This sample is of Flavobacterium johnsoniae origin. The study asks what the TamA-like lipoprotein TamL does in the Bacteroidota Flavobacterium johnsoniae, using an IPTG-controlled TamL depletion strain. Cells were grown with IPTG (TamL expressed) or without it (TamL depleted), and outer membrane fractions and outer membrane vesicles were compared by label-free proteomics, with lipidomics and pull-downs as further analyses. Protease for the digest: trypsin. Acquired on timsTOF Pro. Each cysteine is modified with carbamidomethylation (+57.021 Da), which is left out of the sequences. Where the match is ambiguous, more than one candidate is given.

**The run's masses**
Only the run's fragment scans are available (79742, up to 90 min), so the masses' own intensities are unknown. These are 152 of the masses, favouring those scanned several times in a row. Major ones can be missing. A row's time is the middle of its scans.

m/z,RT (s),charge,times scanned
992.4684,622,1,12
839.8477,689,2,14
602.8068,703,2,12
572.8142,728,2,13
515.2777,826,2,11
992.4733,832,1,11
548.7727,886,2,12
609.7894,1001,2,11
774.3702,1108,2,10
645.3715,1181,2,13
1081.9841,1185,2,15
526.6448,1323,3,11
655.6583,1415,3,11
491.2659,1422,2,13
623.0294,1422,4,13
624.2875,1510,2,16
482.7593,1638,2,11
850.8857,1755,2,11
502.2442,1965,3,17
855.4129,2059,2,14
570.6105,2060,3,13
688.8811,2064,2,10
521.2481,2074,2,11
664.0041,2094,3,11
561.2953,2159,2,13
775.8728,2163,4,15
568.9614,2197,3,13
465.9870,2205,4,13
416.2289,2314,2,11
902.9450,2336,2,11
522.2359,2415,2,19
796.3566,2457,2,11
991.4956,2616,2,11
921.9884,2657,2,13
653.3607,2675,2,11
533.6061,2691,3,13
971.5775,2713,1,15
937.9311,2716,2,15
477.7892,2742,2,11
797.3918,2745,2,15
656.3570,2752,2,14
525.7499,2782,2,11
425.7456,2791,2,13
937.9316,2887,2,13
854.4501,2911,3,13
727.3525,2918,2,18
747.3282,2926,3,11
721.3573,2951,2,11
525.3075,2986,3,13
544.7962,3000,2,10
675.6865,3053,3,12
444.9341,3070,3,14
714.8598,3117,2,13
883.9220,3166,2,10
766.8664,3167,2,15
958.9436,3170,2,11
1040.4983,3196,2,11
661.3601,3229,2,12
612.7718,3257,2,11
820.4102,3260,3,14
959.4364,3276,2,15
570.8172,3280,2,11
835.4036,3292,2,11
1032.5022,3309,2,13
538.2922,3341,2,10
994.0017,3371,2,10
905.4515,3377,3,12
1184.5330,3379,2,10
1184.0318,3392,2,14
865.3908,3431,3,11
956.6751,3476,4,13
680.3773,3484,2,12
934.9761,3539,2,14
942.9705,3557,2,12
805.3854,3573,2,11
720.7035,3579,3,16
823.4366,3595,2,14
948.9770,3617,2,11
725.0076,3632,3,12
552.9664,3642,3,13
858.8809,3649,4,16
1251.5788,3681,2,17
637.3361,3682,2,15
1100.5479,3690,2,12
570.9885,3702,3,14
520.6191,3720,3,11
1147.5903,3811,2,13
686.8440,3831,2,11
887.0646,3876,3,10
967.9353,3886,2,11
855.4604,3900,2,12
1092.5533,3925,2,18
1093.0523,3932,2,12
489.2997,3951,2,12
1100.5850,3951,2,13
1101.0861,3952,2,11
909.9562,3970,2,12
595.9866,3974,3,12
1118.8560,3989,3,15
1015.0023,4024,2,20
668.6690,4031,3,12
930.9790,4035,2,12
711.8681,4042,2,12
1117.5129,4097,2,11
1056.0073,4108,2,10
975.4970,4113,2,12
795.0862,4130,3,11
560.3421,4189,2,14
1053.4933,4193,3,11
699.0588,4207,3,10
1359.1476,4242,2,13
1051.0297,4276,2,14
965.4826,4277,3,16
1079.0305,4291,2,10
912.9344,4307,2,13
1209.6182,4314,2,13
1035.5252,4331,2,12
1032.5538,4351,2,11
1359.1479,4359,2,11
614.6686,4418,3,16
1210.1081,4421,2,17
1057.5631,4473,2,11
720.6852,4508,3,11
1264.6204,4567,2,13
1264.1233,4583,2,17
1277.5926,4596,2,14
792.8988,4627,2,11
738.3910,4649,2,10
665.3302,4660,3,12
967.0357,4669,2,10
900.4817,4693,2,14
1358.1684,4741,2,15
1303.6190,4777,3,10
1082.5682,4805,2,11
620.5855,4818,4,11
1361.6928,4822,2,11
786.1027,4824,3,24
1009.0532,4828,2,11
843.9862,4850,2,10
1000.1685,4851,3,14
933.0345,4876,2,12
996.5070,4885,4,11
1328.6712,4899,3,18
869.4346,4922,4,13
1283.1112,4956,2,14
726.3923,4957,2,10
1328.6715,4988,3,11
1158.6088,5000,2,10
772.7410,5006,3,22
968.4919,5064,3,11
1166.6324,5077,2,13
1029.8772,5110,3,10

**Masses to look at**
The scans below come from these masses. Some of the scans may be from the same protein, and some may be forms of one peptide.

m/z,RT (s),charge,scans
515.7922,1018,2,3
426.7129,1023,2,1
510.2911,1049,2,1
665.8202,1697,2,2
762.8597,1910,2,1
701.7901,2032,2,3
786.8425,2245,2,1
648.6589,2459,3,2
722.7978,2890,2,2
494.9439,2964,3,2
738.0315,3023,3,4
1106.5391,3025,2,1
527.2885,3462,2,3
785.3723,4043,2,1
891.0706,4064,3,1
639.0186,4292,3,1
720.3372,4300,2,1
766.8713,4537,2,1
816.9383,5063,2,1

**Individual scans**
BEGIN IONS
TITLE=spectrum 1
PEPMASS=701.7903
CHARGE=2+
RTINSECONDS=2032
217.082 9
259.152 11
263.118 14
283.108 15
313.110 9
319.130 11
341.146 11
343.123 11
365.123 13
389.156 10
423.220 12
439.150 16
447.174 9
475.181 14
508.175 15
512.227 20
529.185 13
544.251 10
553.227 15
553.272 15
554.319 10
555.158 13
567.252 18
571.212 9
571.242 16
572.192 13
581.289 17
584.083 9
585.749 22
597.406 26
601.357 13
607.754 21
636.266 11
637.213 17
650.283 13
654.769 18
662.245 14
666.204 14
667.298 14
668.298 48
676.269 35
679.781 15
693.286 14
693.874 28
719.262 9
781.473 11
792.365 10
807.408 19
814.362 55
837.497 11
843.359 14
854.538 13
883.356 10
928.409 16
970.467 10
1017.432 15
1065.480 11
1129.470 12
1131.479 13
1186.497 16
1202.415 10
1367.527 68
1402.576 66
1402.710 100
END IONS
Call: SEGNSNFDEFEK (prob. 99%)
From: Uncharacterized protein (SAMN05444388_101399, A0A1M6R1M9)
Annotation: 423.220 y3 +FEK, 667.298 y5 +DE, 814.362 y6 +F, 928.409 y7 +N, 1129.470 y9 +NS, 1186.497 y10 +G, 217.082 b2 +SE, 475.181 b5 +GNS, 571.212 b6-H2O, 572.192 b6-NH3, 719.262 b7-NH3, 693.286 precursor-NH3^2, 1402.576 precursor

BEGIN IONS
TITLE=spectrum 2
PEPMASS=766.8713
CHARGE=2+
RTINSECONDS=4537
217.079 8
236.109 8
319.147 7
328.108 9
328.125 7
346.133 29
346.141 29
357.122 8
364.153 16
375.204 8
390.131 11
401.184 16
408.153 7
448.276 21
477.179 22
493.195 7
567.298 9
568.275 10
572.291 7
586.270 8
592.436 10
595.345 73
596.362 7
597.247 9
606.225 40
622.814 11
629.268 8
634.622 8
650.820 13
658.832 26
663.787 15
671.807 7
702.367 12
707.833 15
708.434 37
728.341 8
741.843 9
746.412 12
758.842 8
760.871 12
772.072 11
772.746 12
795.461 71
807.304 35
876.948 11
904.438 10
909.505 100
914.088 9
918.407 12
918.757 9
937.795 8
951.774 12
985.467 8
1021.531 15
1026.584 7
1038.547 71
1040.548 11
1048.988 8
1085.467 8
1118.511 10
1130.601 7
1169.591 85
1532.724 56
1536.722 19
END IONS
Call: ESFMENSIFSTLK (prob. 99%)
From: SusC-like TonB-dependent receptor (Fjoh_3871, A5FD40)
Annotation: 448.276 y4, 595.345 y5 +F, 708.434 y6 +I, 795.461 y7 +S, 909.505 y8 +N, 1038.547 y9 +E, 1169.591 y10 +M, 658.832 y11^2 +F, 217.079 b2 +ES, 364.153 b3 +F, 1085.467 b9, 346.141 b3-H2O, 477.179 b4-H2O, 606.225 b5-H2O, 807.304 b7-H2O, 1532.724 precursor

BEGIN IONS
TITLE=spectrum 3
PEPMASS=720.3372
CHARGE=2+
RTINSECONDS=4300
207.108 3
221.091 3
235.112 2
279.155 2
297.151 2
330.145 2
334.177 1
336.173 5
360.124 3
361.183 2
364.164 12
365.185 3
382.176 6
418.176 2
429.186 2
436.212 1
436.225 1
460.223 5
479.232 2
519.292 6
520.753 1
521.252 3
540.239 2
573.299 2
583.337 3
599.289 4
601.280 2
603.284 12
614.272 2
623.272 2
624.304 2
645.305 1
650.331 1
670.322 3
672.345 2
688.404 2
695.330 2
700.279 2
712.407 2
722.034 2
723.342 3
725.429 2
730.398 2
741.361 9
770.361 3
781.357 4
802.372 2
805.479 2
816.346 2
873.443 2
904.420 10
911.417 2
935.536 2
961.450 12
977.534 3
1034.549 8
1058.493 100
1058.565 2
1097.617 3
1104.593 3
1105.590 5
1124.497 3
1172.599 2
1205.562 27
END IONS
Call: FSFPGYAAYASMK (prob. 99%)
From: Short-chain dehydrogenase/reductase SDR (Fjoh_4280, A5FBX9)
Annotation: 365.185 y3 +SMK, 436.225 y4 +A, 599.289 y5 +Y, 670.322 y6 +A, 741.361 y7 +A, 904.420 y8 +Y, 961.450 y9 +G, 1058.493 y10 +P, 1205.562 y11 +F, 603.284 y11^2, 235.112 b2 +FS, 382.176 b3 +F, 479.232 b4 +P, 770.361 b7 +GYA, 723.342 y7-H2O, 520.753 y10-H2O^2, 364.164 b3-H2O, 221.091 int. GY

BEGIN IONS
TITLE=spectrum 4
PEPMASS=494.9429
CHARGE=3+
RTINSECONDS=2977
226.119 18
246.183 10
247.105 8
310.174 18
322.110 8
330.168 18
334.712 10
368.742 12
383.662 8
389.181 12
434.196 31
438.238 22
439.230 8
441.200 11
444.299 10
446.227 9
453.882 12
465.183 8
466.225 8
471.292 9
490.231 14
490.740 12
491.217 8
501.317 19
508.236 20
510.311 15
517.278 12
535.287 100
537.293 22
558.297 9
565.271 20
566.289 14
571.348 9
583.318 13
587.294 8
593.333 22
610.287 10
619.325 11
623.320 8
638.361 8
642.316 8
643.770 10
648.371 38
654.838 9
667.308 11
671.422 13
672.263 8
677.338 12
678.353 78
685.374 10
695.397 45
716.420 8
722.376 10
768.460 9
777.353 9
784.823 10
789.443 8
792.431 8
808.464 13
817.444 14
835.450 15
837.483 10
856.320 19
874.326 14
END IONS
Call: ITDKYTIIPQYK (prob. 99%)
From: BatD-like protein (Fjoh_0722, A5FM14)
Annotation: 310.174 y2 +YK, 438.238 y3 +Q, 535.287 y4 +P, 648.371 y5 +I, 685.374 y11^2, 330.168 b3 +ITD, 722.376 b6 +KYT, 835.450 b7 +I, 517.278 y4-H2O, 817.444 b7-H2O, 389.181 int. PQY

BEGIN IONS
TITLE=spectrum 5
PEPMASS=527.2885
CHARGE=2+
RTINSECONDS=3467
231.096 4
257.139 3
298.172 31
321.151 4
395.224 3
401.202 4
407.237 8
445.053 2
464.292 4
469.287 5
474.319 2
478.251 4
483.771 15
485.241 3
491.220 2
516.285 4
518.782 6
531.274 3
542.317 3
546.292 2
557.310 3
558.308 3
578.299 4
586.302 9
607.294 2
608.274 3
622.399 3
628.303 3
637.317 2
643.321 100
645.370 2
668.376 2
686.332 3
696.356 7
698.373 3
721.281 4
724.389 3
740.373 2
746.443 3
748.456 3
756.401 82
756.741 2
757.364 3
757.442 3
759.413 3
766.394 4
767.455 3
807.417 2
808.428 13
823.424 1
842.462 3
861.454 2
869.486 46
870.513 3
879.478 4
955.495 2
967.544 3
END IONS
Call: SPIIGTFYR (prob. 99%)
From: Biotin carboxyl carrier protein of acetyl-CoA carboxylase (SAMN05444388_111144, A0A1M5TIH6)
Annotation: 586.302 y4, 643.321 y5 +G, 756.401 y6 +I, 869.486 y7 +I, 483.771 y8^2 +P, 298.172 b3 +SPI, 879.478 b8, 321.151 y2-NH3, 698.373 b7-H2O, 861.454 b8-H2O, 518.782 precursor-NH3^2

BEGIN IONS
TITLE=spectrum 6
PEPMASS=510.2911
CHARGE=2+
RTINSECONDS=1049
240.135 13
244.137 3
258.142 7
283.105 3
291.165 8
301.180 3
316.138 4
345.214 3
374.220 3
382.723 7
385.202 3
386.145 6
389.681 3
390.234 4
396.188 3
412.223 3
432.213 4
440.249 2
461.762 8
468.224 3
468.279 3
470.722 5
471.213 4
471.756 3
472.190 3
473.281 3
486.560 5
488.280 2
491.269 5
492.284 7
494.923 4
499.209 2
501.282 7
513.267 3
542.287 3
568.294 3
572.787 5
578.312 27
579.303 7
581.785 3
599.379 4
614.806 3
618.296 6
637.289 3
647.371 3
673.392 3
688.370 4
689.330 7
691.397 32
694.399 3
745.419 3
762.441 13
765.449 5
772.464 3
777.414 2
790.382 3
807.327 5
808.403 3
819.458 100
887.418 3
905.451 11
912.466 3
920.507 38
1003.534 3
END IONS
Call: VTGAISTVGSK (prob. 99%)
From: SusC-like TonB-dependent receptor (Fjoh_3871, A5FD40)
Annotation: 291.165 y3 +GSK, 390.234 y4 +V, 578.312 y6 +ST, 691.397 y7 +I, 762.441 y8 +A, 819.458 y9 +G, 920.507 y10 +T, 258.142 b3 +VTG, 473.281 y5-H2O, 673.392 y7-H2O, 745.419 y8-NH3, 240.135 b3-H2O, 501.282 precursor-H2O^2

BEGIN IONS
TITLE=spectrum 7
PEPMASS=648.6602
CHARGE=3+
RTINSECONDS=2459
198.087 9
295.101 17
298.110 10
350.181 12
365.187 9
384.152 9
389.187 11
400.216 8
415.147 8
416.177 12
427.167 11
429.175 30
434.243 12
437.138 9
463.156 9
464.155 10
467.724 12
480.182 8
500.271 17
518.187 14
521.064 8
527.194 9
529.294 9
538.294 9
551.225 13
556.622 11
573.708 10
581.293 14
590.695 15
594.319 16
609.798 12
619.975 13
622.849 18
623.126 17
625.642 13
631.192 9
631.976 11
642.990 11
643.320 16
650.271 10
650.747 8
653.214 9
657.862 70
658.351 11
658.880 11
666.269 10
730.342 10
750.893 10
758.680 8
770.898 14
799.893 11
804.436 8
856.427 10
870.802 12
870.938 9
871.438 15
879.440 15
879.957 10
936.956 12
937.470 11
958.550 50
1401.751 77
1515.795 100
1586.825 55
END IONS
Call: ADGNANSAGIDLGRYPQPK (prob. 90%)
From: SusC-like TonB-dependent receptor (Fjoh_3871, A5FD40)
Annotation: 958.550 y8, 657.862 y12^2, 1401.751 y13 +S, 1515.795 y14 +N, 1586.825 y15 +A, 879.440 y17^2 +GN, 936.956 y18^2 +D, 429.175 b5, 870.938 y17-NH3^2, 642.990 precursor-NH3^3, 643.320 precursor-NH3^3+i, 871.438 y17-NH3^2+i

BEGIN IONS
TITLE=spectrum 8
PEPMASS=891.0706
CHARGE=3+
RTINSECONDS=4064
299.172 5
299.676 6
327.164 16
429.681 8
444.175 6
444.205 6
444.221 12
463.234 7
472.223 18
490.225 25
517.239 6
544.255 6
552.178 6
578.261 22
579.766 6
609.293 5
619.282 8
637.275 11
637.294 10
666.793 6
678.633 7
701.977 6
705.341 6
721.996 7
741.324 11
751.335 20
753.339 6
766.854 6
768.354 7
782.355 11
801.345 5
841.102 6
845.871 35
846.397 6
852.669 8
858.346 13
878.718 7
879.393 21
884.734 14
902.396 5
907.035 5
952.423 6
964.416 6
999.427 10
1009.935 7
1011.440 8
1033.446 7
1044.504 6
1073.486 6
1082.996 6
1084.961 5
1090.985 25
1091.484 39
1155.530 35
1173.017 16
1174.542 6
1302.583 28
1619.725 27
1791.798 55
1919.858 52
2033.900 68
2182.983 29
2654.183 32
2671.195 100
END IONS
Call: YITTSSDSITFTNMEVEDFMNPK as its M+1 isotope (prob. 35%)
From: Doubled CXXCH domain-containing protein (SAMN05444388_111115, A0A1M5TFK2), if the peptide is right
Annotation: 751.335 y6, 490.225 y8^2 +VE, 801.345 y13^2, 1919.858 b17, 472.223 y4-NH3, 619.282 y5-NH3, 1091.484 y9-NH3, 884.734 precursor-H2O^3

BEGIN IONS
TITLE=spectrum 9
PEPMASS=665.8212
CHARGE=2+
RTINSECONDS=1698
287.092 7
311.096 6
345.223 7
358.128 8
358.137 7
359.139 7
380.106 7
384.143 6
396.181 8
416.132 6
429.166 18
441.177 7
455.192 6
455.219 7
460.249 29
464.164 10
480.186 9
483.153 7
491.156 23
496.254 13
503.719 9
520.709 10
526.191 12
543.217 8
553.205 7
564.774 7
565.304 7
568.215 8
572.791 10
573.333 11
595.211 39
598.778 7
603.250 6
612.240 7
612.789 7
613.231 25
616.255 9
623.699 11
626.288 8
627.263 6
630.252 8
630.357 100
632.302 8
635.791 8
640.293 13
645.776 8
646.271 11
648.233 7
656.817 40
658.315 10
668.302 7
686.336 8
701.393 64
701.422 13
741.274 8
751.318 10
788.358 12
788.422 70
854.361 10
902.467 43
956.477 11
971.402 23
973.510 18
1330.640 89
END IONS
Compared with scan 7, this peptide measures about 613.33 Da lighter. Recurring here: scan 7's b5. Shifted by that mass: scan 7's y8 to 345.223 (y3 here), y13 to 788.422 (y8 here), y14 to 902.467 (y9 here), y15 to 973.510 (y10 here).
Call: ADGNANSAGIDLGR (prob. 99%)
From: SusC-like TonB-dependent receptor (Fjoh_3871, A5FD40)
Annotation: 345.223 y3 +LGR, 460.249 y4 +D, 573.333 y5 +I, 630.357 y6 +G, 701.393 y7 +A, 788.422 y8 +S, 902.467 y9 +N, 973.510 y10 +A, 572.791 y12^2 +GN, 358.137 b4, 429.166 b5 +A, 543.217 b6 +N, 630.252 b7 +S, 956.477 y10-NH3, 526.191 b6-NH3, 612.240 b7-H2O, 613.231 b7-NH3, 741.274 b9-NH3, 854.361 b10-NH3, 656.817 precursor-H2O^2, 1330.640 precursor

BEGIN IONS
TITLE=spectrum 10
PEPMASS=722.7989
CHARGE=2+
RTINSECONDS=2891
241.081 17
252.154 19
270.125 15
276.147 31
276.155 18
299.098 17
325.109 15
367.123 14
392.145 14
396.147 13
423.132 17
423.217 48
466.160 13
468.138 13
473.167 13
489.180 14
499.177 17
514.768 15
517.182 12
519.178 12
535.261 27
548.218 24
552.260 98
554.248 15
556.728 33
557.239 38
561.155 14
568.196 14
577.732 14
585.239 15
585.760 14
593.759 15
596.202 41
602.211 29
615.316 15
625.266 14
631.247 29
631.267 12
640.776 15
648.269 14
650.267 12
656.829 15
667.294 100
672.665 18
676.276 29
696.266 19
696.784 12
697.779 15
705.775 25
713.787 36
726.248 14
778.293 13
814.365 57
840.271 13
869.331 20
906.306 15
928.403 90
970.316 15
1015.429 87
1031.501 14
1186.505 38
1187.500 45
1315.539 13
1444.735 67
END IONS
Against scan 1, this peptide measures about 42.02 Da heavier. Shared peaks include scan 1's y3, y5, y6, y7 and y10.
Call: (+42.01)-SEGNSNFDEFEK (prob. 99%)
From: Uncharacterized protein (SAMN05444388_101399, A0A1M6R1M9)
Annotation: 276.155 y2 +EK, 423.217 y3 +F, 552.260 y4 +E, 667.294 y5 +D, 814.365 y6 +F, 928.403 y7 +N, 1015.429 y8 +S, 1186.505 y10 +GN, 593.759 y10^2, 1315.539 y11 +E, 517.182 b5, 778.293 b7 +NF, 650.267 y5-NH3, 556.728 y9-NH3^2, 585.239 y10-NH3^2, 241.081 b2-H2O, 499.177 b5-H2O, 713.787 precursor-H2O^2, 392.145 int. FDE, 1187.500 y10+i

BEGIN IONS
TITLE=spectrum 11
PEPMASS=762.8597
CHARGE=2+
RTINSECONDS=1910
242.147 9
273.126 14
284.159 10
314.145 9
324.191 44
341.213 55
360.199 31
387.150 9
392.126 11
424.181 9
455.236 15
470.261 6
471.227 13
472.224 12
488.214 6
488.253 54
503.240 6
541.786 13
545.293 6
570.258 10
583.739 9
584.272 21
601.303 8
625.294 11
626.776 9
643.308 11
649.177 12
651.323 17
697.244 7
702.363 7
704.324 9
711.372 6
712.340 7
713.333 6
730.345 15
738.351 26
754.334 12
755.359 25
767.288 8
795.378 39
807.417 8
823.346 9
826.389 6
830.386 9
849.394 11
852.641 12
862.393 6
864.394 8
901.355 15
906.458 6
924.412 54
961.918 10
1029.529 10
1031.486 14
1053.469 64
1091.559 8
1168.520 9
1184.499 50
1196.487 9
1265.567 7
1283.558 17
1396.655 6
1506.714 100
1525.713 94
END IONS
Call: QLVMEEGSYQGQR (prob. 99%)
From: BatD-like protein (Fjoh_0722, A5FM14)
Annotation: 360.199 y3 +GQR, 488.253 y4 +Q, 651.323 y5 +Y, 738.351 y6 +S, 795.378 y7 +G, 924.412 y8 +E, 1053.469 y9 +E, 1184.499 y10 +M, 1283.558 y11 +V, 1396.655 y12 +L, 242.147 b2 +QL, 341.213 b3 +V, 601.303 b5 +ME, 730.345 b6 +E, 471.227 y4-NH3, 583.739 y10-H2O^2, 1265.567 y11-H2O, 324.191 b3-NH3, 455.236 b4-NH3, 584.272 b5-NH3, 712.340 b6-H2O, 754.334 precursor-NH3^2, 314.145 int. QGQ

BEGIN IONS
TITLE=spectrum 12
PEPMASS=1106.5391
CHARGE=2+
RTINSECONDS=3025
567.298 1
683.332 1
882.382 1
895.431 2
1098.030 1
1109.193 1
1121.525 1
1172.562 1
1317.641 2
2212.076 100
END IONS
Call: YFKQDNVPETDENITGLTK (prob. 60%)
From: NADH dehydrogenase subunit L (nuoL, A5FKJ6), if the peptide is right
Annotation: 1317.641 y12, 567.298 b4, 895.431 b7 +DNV, 1121.525 b9 +PE, 1098.030 precursor-NH3^2, 2212.076 precursor

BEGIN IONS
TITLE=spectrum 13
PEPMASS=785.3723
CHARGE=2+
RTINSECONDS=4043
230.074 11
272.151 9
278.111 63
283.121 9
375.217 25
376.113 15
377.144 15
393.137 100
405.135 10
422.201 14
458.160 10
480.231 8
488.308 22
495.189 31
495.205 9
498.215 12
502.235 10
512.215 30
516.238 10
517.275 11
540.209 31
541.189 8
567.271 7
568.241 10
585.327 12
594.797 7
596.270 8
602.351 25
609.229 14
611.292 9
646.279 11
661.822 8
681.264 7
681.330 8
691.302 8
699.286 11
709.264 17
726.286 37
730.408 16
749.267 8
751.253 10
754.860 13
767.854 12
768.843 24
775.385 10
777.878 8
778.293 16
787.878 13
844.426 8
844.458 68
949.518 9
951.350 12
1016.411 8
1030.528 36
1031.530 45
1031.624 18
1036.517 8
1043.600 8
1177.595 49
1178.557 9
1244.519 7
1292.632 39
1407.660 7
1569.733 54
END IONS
Call: YNDFWNQNIDIK (prob. 99%)
From: BatD-like protein (Fjoh_0722, A5FM14)
Annotation: 375.217 y3 +DIK, 488.308 y4 +I, 602.351 y5 +N, 730.408 y6 +Q, 844.458 y7 +N, 1030.528 y8 +W, 1177.595 y9 +F, 1292.632 y10 +D, 278.111 b2 +YN, 393.137 b3 +D, 540.209 b4 +F, 726.286 b5 +W, 585.327 y5-NH3, 376.113 b3-NH3, 709.264 b5-NH3, 951.350 b7-NH3, 512.215 a4, 1569.733 precursor, 230.074 int. ND, 377.144 int. NDF, 1031.530 y8+i

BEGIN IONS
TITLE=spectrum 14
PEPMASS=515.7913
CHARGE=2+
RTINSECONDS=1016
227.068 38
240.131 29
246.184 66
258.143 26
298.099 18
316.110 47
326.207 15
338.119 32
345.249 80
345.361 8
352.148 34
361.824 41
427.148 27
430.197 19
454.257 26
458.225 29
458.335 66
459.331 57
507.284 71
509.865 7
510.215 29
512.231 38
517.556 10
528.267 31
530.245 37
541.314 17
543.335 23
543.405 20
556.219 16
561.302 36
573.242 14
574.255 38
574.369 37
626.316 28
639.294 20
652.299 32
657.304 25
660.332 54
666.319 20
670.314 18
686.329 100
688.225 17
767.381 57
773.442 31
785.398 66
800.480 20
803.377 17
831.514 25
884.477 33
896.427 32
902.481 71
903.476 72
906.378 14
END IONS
Call: KEEADLVVK (prob. 99%)
From: Short-chain dehydrogenase/reductase SDR (Fjoh_4280, A5FBX9)
Annotation: 246.184 y2 +VK, 345.249 y3 +V, 458.335 y4 +L, 773.442 y7 +EAD, 902.481 y8 +E, 258.143 b2 +KE, 458.225 b4 +EA, 573.242 b5 +D, 686.329 b6 +L, 785.398 b7 +V, 884.477 b8 +V, 240.131 b2-H2O, 556.219 b5-NH3, 767.381 b7-H2O, 507.284 precursor-NH3^2

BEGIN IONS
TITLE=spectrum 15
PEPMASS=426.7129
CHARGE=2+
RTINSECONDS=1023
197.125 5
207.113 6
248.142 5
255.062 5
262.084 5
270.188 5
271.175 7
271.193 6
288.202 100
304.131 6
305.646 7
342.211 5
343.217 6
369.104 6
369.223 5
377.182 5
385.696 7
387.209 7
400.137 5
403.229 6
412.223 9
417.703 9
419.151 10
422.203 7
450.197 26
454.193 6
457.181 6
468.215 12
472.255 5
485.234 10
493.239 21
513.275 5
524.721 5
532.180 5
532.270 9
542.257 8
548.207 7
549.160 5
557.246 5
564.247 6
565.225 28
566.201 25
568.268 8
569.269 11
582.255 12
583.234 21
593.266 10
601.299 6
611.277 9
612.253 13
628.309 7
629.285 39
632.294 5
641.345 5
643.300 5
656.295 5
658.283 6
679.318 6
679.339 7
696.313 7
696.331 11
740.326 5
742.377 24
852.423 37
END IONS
Call: unknown

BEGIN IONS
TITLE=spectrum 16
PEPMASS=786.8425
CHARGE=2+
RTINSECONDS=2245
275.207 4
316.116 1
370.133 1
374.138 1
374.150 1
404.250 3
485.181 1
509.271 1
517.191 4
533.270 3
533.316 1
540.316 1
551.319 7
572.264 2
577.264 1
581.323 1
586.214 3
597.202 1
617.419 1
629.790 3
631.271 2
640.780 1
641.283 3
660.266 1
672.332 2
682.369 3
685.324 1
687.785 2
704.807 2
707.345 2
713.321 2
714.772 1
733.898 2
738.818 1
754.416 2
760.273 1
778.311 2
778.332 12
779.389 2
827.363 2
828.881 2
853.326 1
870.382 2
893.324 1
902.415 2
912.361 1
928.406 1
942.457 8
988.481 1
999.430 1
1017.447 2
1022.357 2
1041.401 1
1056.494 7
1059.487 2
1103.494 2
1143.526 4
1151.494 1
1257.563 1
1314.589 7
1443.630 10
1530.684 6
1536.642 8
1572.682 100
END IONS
Compared with scan 10, this peptide measures about 128.09 Da heavier. The peaks in common include that scan's b5 and b7. Moved by the same mass: scan 10's y2 to 404.250 (y3 here), y6 to 942.457 (y7 here), y7 to 1056.494 (y8 here), y8 to 1143.526 (y9 here), y10 to 1314.589 (y11 here).
Call: (+42.01)-SEGNSNFDEFEKK (prob. 99%)
From: Uncharacterized protein (SAMN05444388_101399, A0A1M6R1M9)
Annotation: 275.207 y2 +KK, 404.250 y3 +E, 551.319 y4 +F, 942.457 y7 +FDE, 1056.494 y8 +N, 1143.526 y9 +S, 572.264 y9^2, 1257.563 y10 +N, 1314.589 y11 +G, 1443.630 y12 +E, 316.116 b3 +(+42.01)-SEG, 517.191 b5 +NS, 778.311 b7 +NF, 893.324 b8 +D, 1022.357 b9 +E, 533.316 y4-H2O, 713.321 y12-H2O^2, 778.332 precursor-NH3^2, 1572.682 precursor

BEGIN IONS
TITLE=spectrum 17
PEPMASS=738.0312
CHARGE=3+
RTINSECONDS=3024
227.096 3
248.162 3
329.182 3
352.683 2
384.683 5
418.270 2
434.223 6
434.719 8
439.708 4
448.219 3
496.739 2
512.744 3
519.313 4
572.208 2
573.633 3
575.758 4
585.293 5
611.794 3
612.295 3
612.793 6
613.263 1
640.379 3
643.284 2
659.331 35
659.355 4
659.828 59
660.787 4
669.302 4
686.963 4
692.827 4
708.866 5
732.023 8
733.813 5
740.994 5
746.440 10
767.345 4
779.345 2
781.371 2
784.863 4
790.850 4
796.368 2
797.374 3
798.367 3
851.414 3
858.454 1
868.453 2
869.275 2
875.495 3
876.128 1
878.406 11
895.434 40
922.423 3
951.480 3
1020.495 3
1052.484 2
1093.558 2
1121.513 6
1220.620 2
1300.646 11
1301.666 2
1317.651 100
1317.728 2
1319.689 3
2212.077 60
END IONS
Call: YFKQDNVPETDENITGLTK (prob. 99%)
From: NADH dehydrogenase subunit L (nuoL, A5FKJ6)
Annotation: 248.162 y2 +TK, 418.270 y4 +GL, 519.313 y5 +T, 746.440 y7 +NI, 875.495 y8 +E, 1220.620 y11 +ETD, 1317.651 y12 +P, 659.331 y12^2, 708.866 y13^2 +V, 951.480 y17^2, 796.368 b6, 895.434 b7 +V, 448.219 b7^2, 496.739 b8^2 +P, 1121.513 b9 +E, 611.794 b10^2 +T, 669.302 b11^2 +D, 733.813 b12^2 +E, 790.850 b13^2 +N, 858.454 y8-NH3, 1300.646 y12-NH3, 779.345 b6-NH3, 878.406 b7-NH3, 439.708 b7-NH3^2, 660.787 b11-NH3^2, 732.023 precursor-H2O^3, 2212.077 precursor, 329.182 int. NIT, 612.295 b10^2+i

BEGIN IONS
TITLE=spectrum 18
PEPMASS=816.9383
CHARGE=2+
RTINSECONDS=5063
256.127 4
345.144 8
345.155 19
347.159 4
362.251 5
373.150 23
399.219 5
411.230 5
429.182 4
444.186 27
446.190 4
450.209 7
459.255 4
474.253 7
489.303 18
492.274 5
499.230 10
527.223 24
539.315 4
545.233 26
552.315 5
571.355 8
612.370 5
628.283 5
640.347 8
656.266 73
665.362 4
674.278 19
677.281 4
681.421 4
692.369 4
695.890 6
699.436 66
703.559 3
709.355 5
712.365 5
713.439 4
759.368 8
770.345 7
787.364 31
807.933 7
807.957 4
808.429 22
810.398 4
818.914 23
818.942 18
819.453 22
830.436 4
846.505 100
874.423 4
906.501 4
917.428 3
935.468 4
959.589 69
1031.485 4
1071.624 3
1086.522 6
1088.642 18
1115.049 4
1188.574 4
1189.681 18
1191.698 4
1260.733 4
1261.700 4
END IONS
Call: no confident match

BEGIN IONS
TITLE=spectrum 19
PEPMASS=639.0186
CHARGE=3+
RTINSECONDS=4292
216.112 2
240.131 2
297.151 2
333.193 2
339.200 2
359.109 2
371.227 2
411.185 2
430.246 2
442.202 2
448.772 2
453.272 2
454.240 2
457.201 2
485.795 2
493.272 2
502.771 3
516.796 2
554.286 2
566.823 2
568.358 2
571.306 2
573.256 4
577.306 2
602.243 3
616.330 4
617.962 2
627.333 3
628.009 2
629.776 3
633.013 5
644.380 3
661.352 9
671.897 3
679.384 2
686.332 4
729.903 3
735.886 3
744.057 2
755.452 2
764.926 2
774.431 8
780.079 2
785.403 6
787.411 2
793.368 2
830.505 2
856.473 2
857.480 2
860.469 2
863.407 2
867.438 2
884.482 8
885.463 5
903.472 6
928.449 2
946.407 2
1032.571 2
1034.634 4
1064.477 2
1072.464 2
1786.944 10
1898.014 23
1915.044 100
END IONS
Relative to scan 14, the neutral mass is about 884.47 Da heavier. The peaks in common include that scan's b5, b6, b7 and b8. Shifted by that mass: scan 14's y8 to 1786.944 (y16 here).
Call: KEEADLVVKEIESLGQK (prob. 99%)
From: Short-chain dehydrogenase/reductase SDR (Fjoh_4280, A5FBX9)
Annotation: 661.352 y6, 774.431 y7 +I, 903.472 y8 +E, 671.897 y12^2, 764.926 y14^2 +AD, 1786.944 y16 +EE, 573.256 b5, 686.332 b6 +L, 785.403 b7 +V, 884.482 b8 +V, 571.306 b10^2 +KE, 735.886 b13^2 +IES, 885.463 y8-H2O, 240.131 b2-H2O, 867.438 b8-NH3, 856.473 a8, 633.013 precursor-H2O^3, 1915.044 precursor, 371.227 int. KEI, 857.480 a8+i

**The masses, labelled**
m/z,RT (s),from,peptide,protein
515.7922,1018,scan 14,KEEADLVVK,Short-chain dehydrogenase/reductase SDR (A5FBX9)
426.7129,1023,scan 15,unassigned,-
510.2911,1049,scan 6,VTGAISTVGSK,SusC-like TonB-dependent receptor (A5FD40)
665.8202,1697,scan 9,ADGNANSAGIDLGR,SusC-like TonB-dependent receptor (A5FD40)
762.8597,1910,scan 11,QLVMEEGSYQGQR,BatD-like protein (A5FM14)
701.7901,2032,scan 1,SEGNSNFDEFEK,Uncharacterized protein (A0A1M6R1M9)
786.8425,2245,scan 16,(+42.01)-SEGNSNFDEFEKK,Uncharacterized protein (A0A1M6R1M9)
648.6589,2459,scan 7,ADGNANSAGIDLGRYPQPK,SusC-like TonB-dependent receptor (A5FD40)
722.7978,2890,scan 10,(+42.01)-SEGNSNFDEFEK,Uncharacterized protein (A0A1M6R1M9)
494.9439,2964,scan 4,ITDKYTIIPQYK,BatD-like protein (A5FM14)
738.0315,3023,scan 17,YFKQDNVPETDENITGLTK,nuoL
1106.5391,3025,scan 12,YFKQDNVPETDENITGLTK (uncertain),"nuoL, if the peptide is right"
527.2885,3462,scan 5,SPIIGTFYR,Biotin carboxyl carrier protein of acetyl-CoA carboxylase (A0A1M5TIH6)
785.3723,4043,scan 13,YNDFWNQNIDIK,BatD-like protein (A5FM14)
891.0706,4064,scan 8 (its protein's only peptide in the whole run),YITTSSDSITFTNMEVEDFMNPK as its M+1 isotope (only a guess),"Doubled CXXCH domain-containing protein (A0A1M5TFK2), if the peptide is right (rests on one peptide)"
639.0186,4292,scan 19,KEEADLVVKEIESLGQK,Short-chain dehydrogenase/reductase SDR (A5FBX9)
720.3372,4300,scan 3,FSFPGYAAYASMK,Short-chain dehydrogenase/reductase SDR (A5FBX9)
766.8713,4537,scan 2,ESFMENSIFSTLK,SusC-like TonB-dependent receptor (A5FD40)
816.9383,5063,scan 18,unassigned,-

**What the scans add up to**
- Scans 1, 10 and 16: 2 peptides of Uncharacterized protein (SAMN05444388_101399, A0A1M6R1M9). These scans cover residues 2-14 of its 79 residues.
- Scans 2, 6, 7 and 9: 4 peptides of SusC-like TonB-dependent receptor (Fjoh_3871, A5FD40). These scans cover residues 118-128, 591-603 and 974-992 of its 1002 residues.
- Scans 3, 14 and 19: 3 peptides of Short-chain dehydrogenase/reductase SDR (Fjoh_4280, A5FBX9). These scans cover residues 40-56 and 151-163 of its 254 residues.
- Scans 4, 11 and 13: 3 peptides of BatD-like protein (Fjoh_0722, A5FM14). These scans cover residues 183-207 and 352-363 of its 584 residues.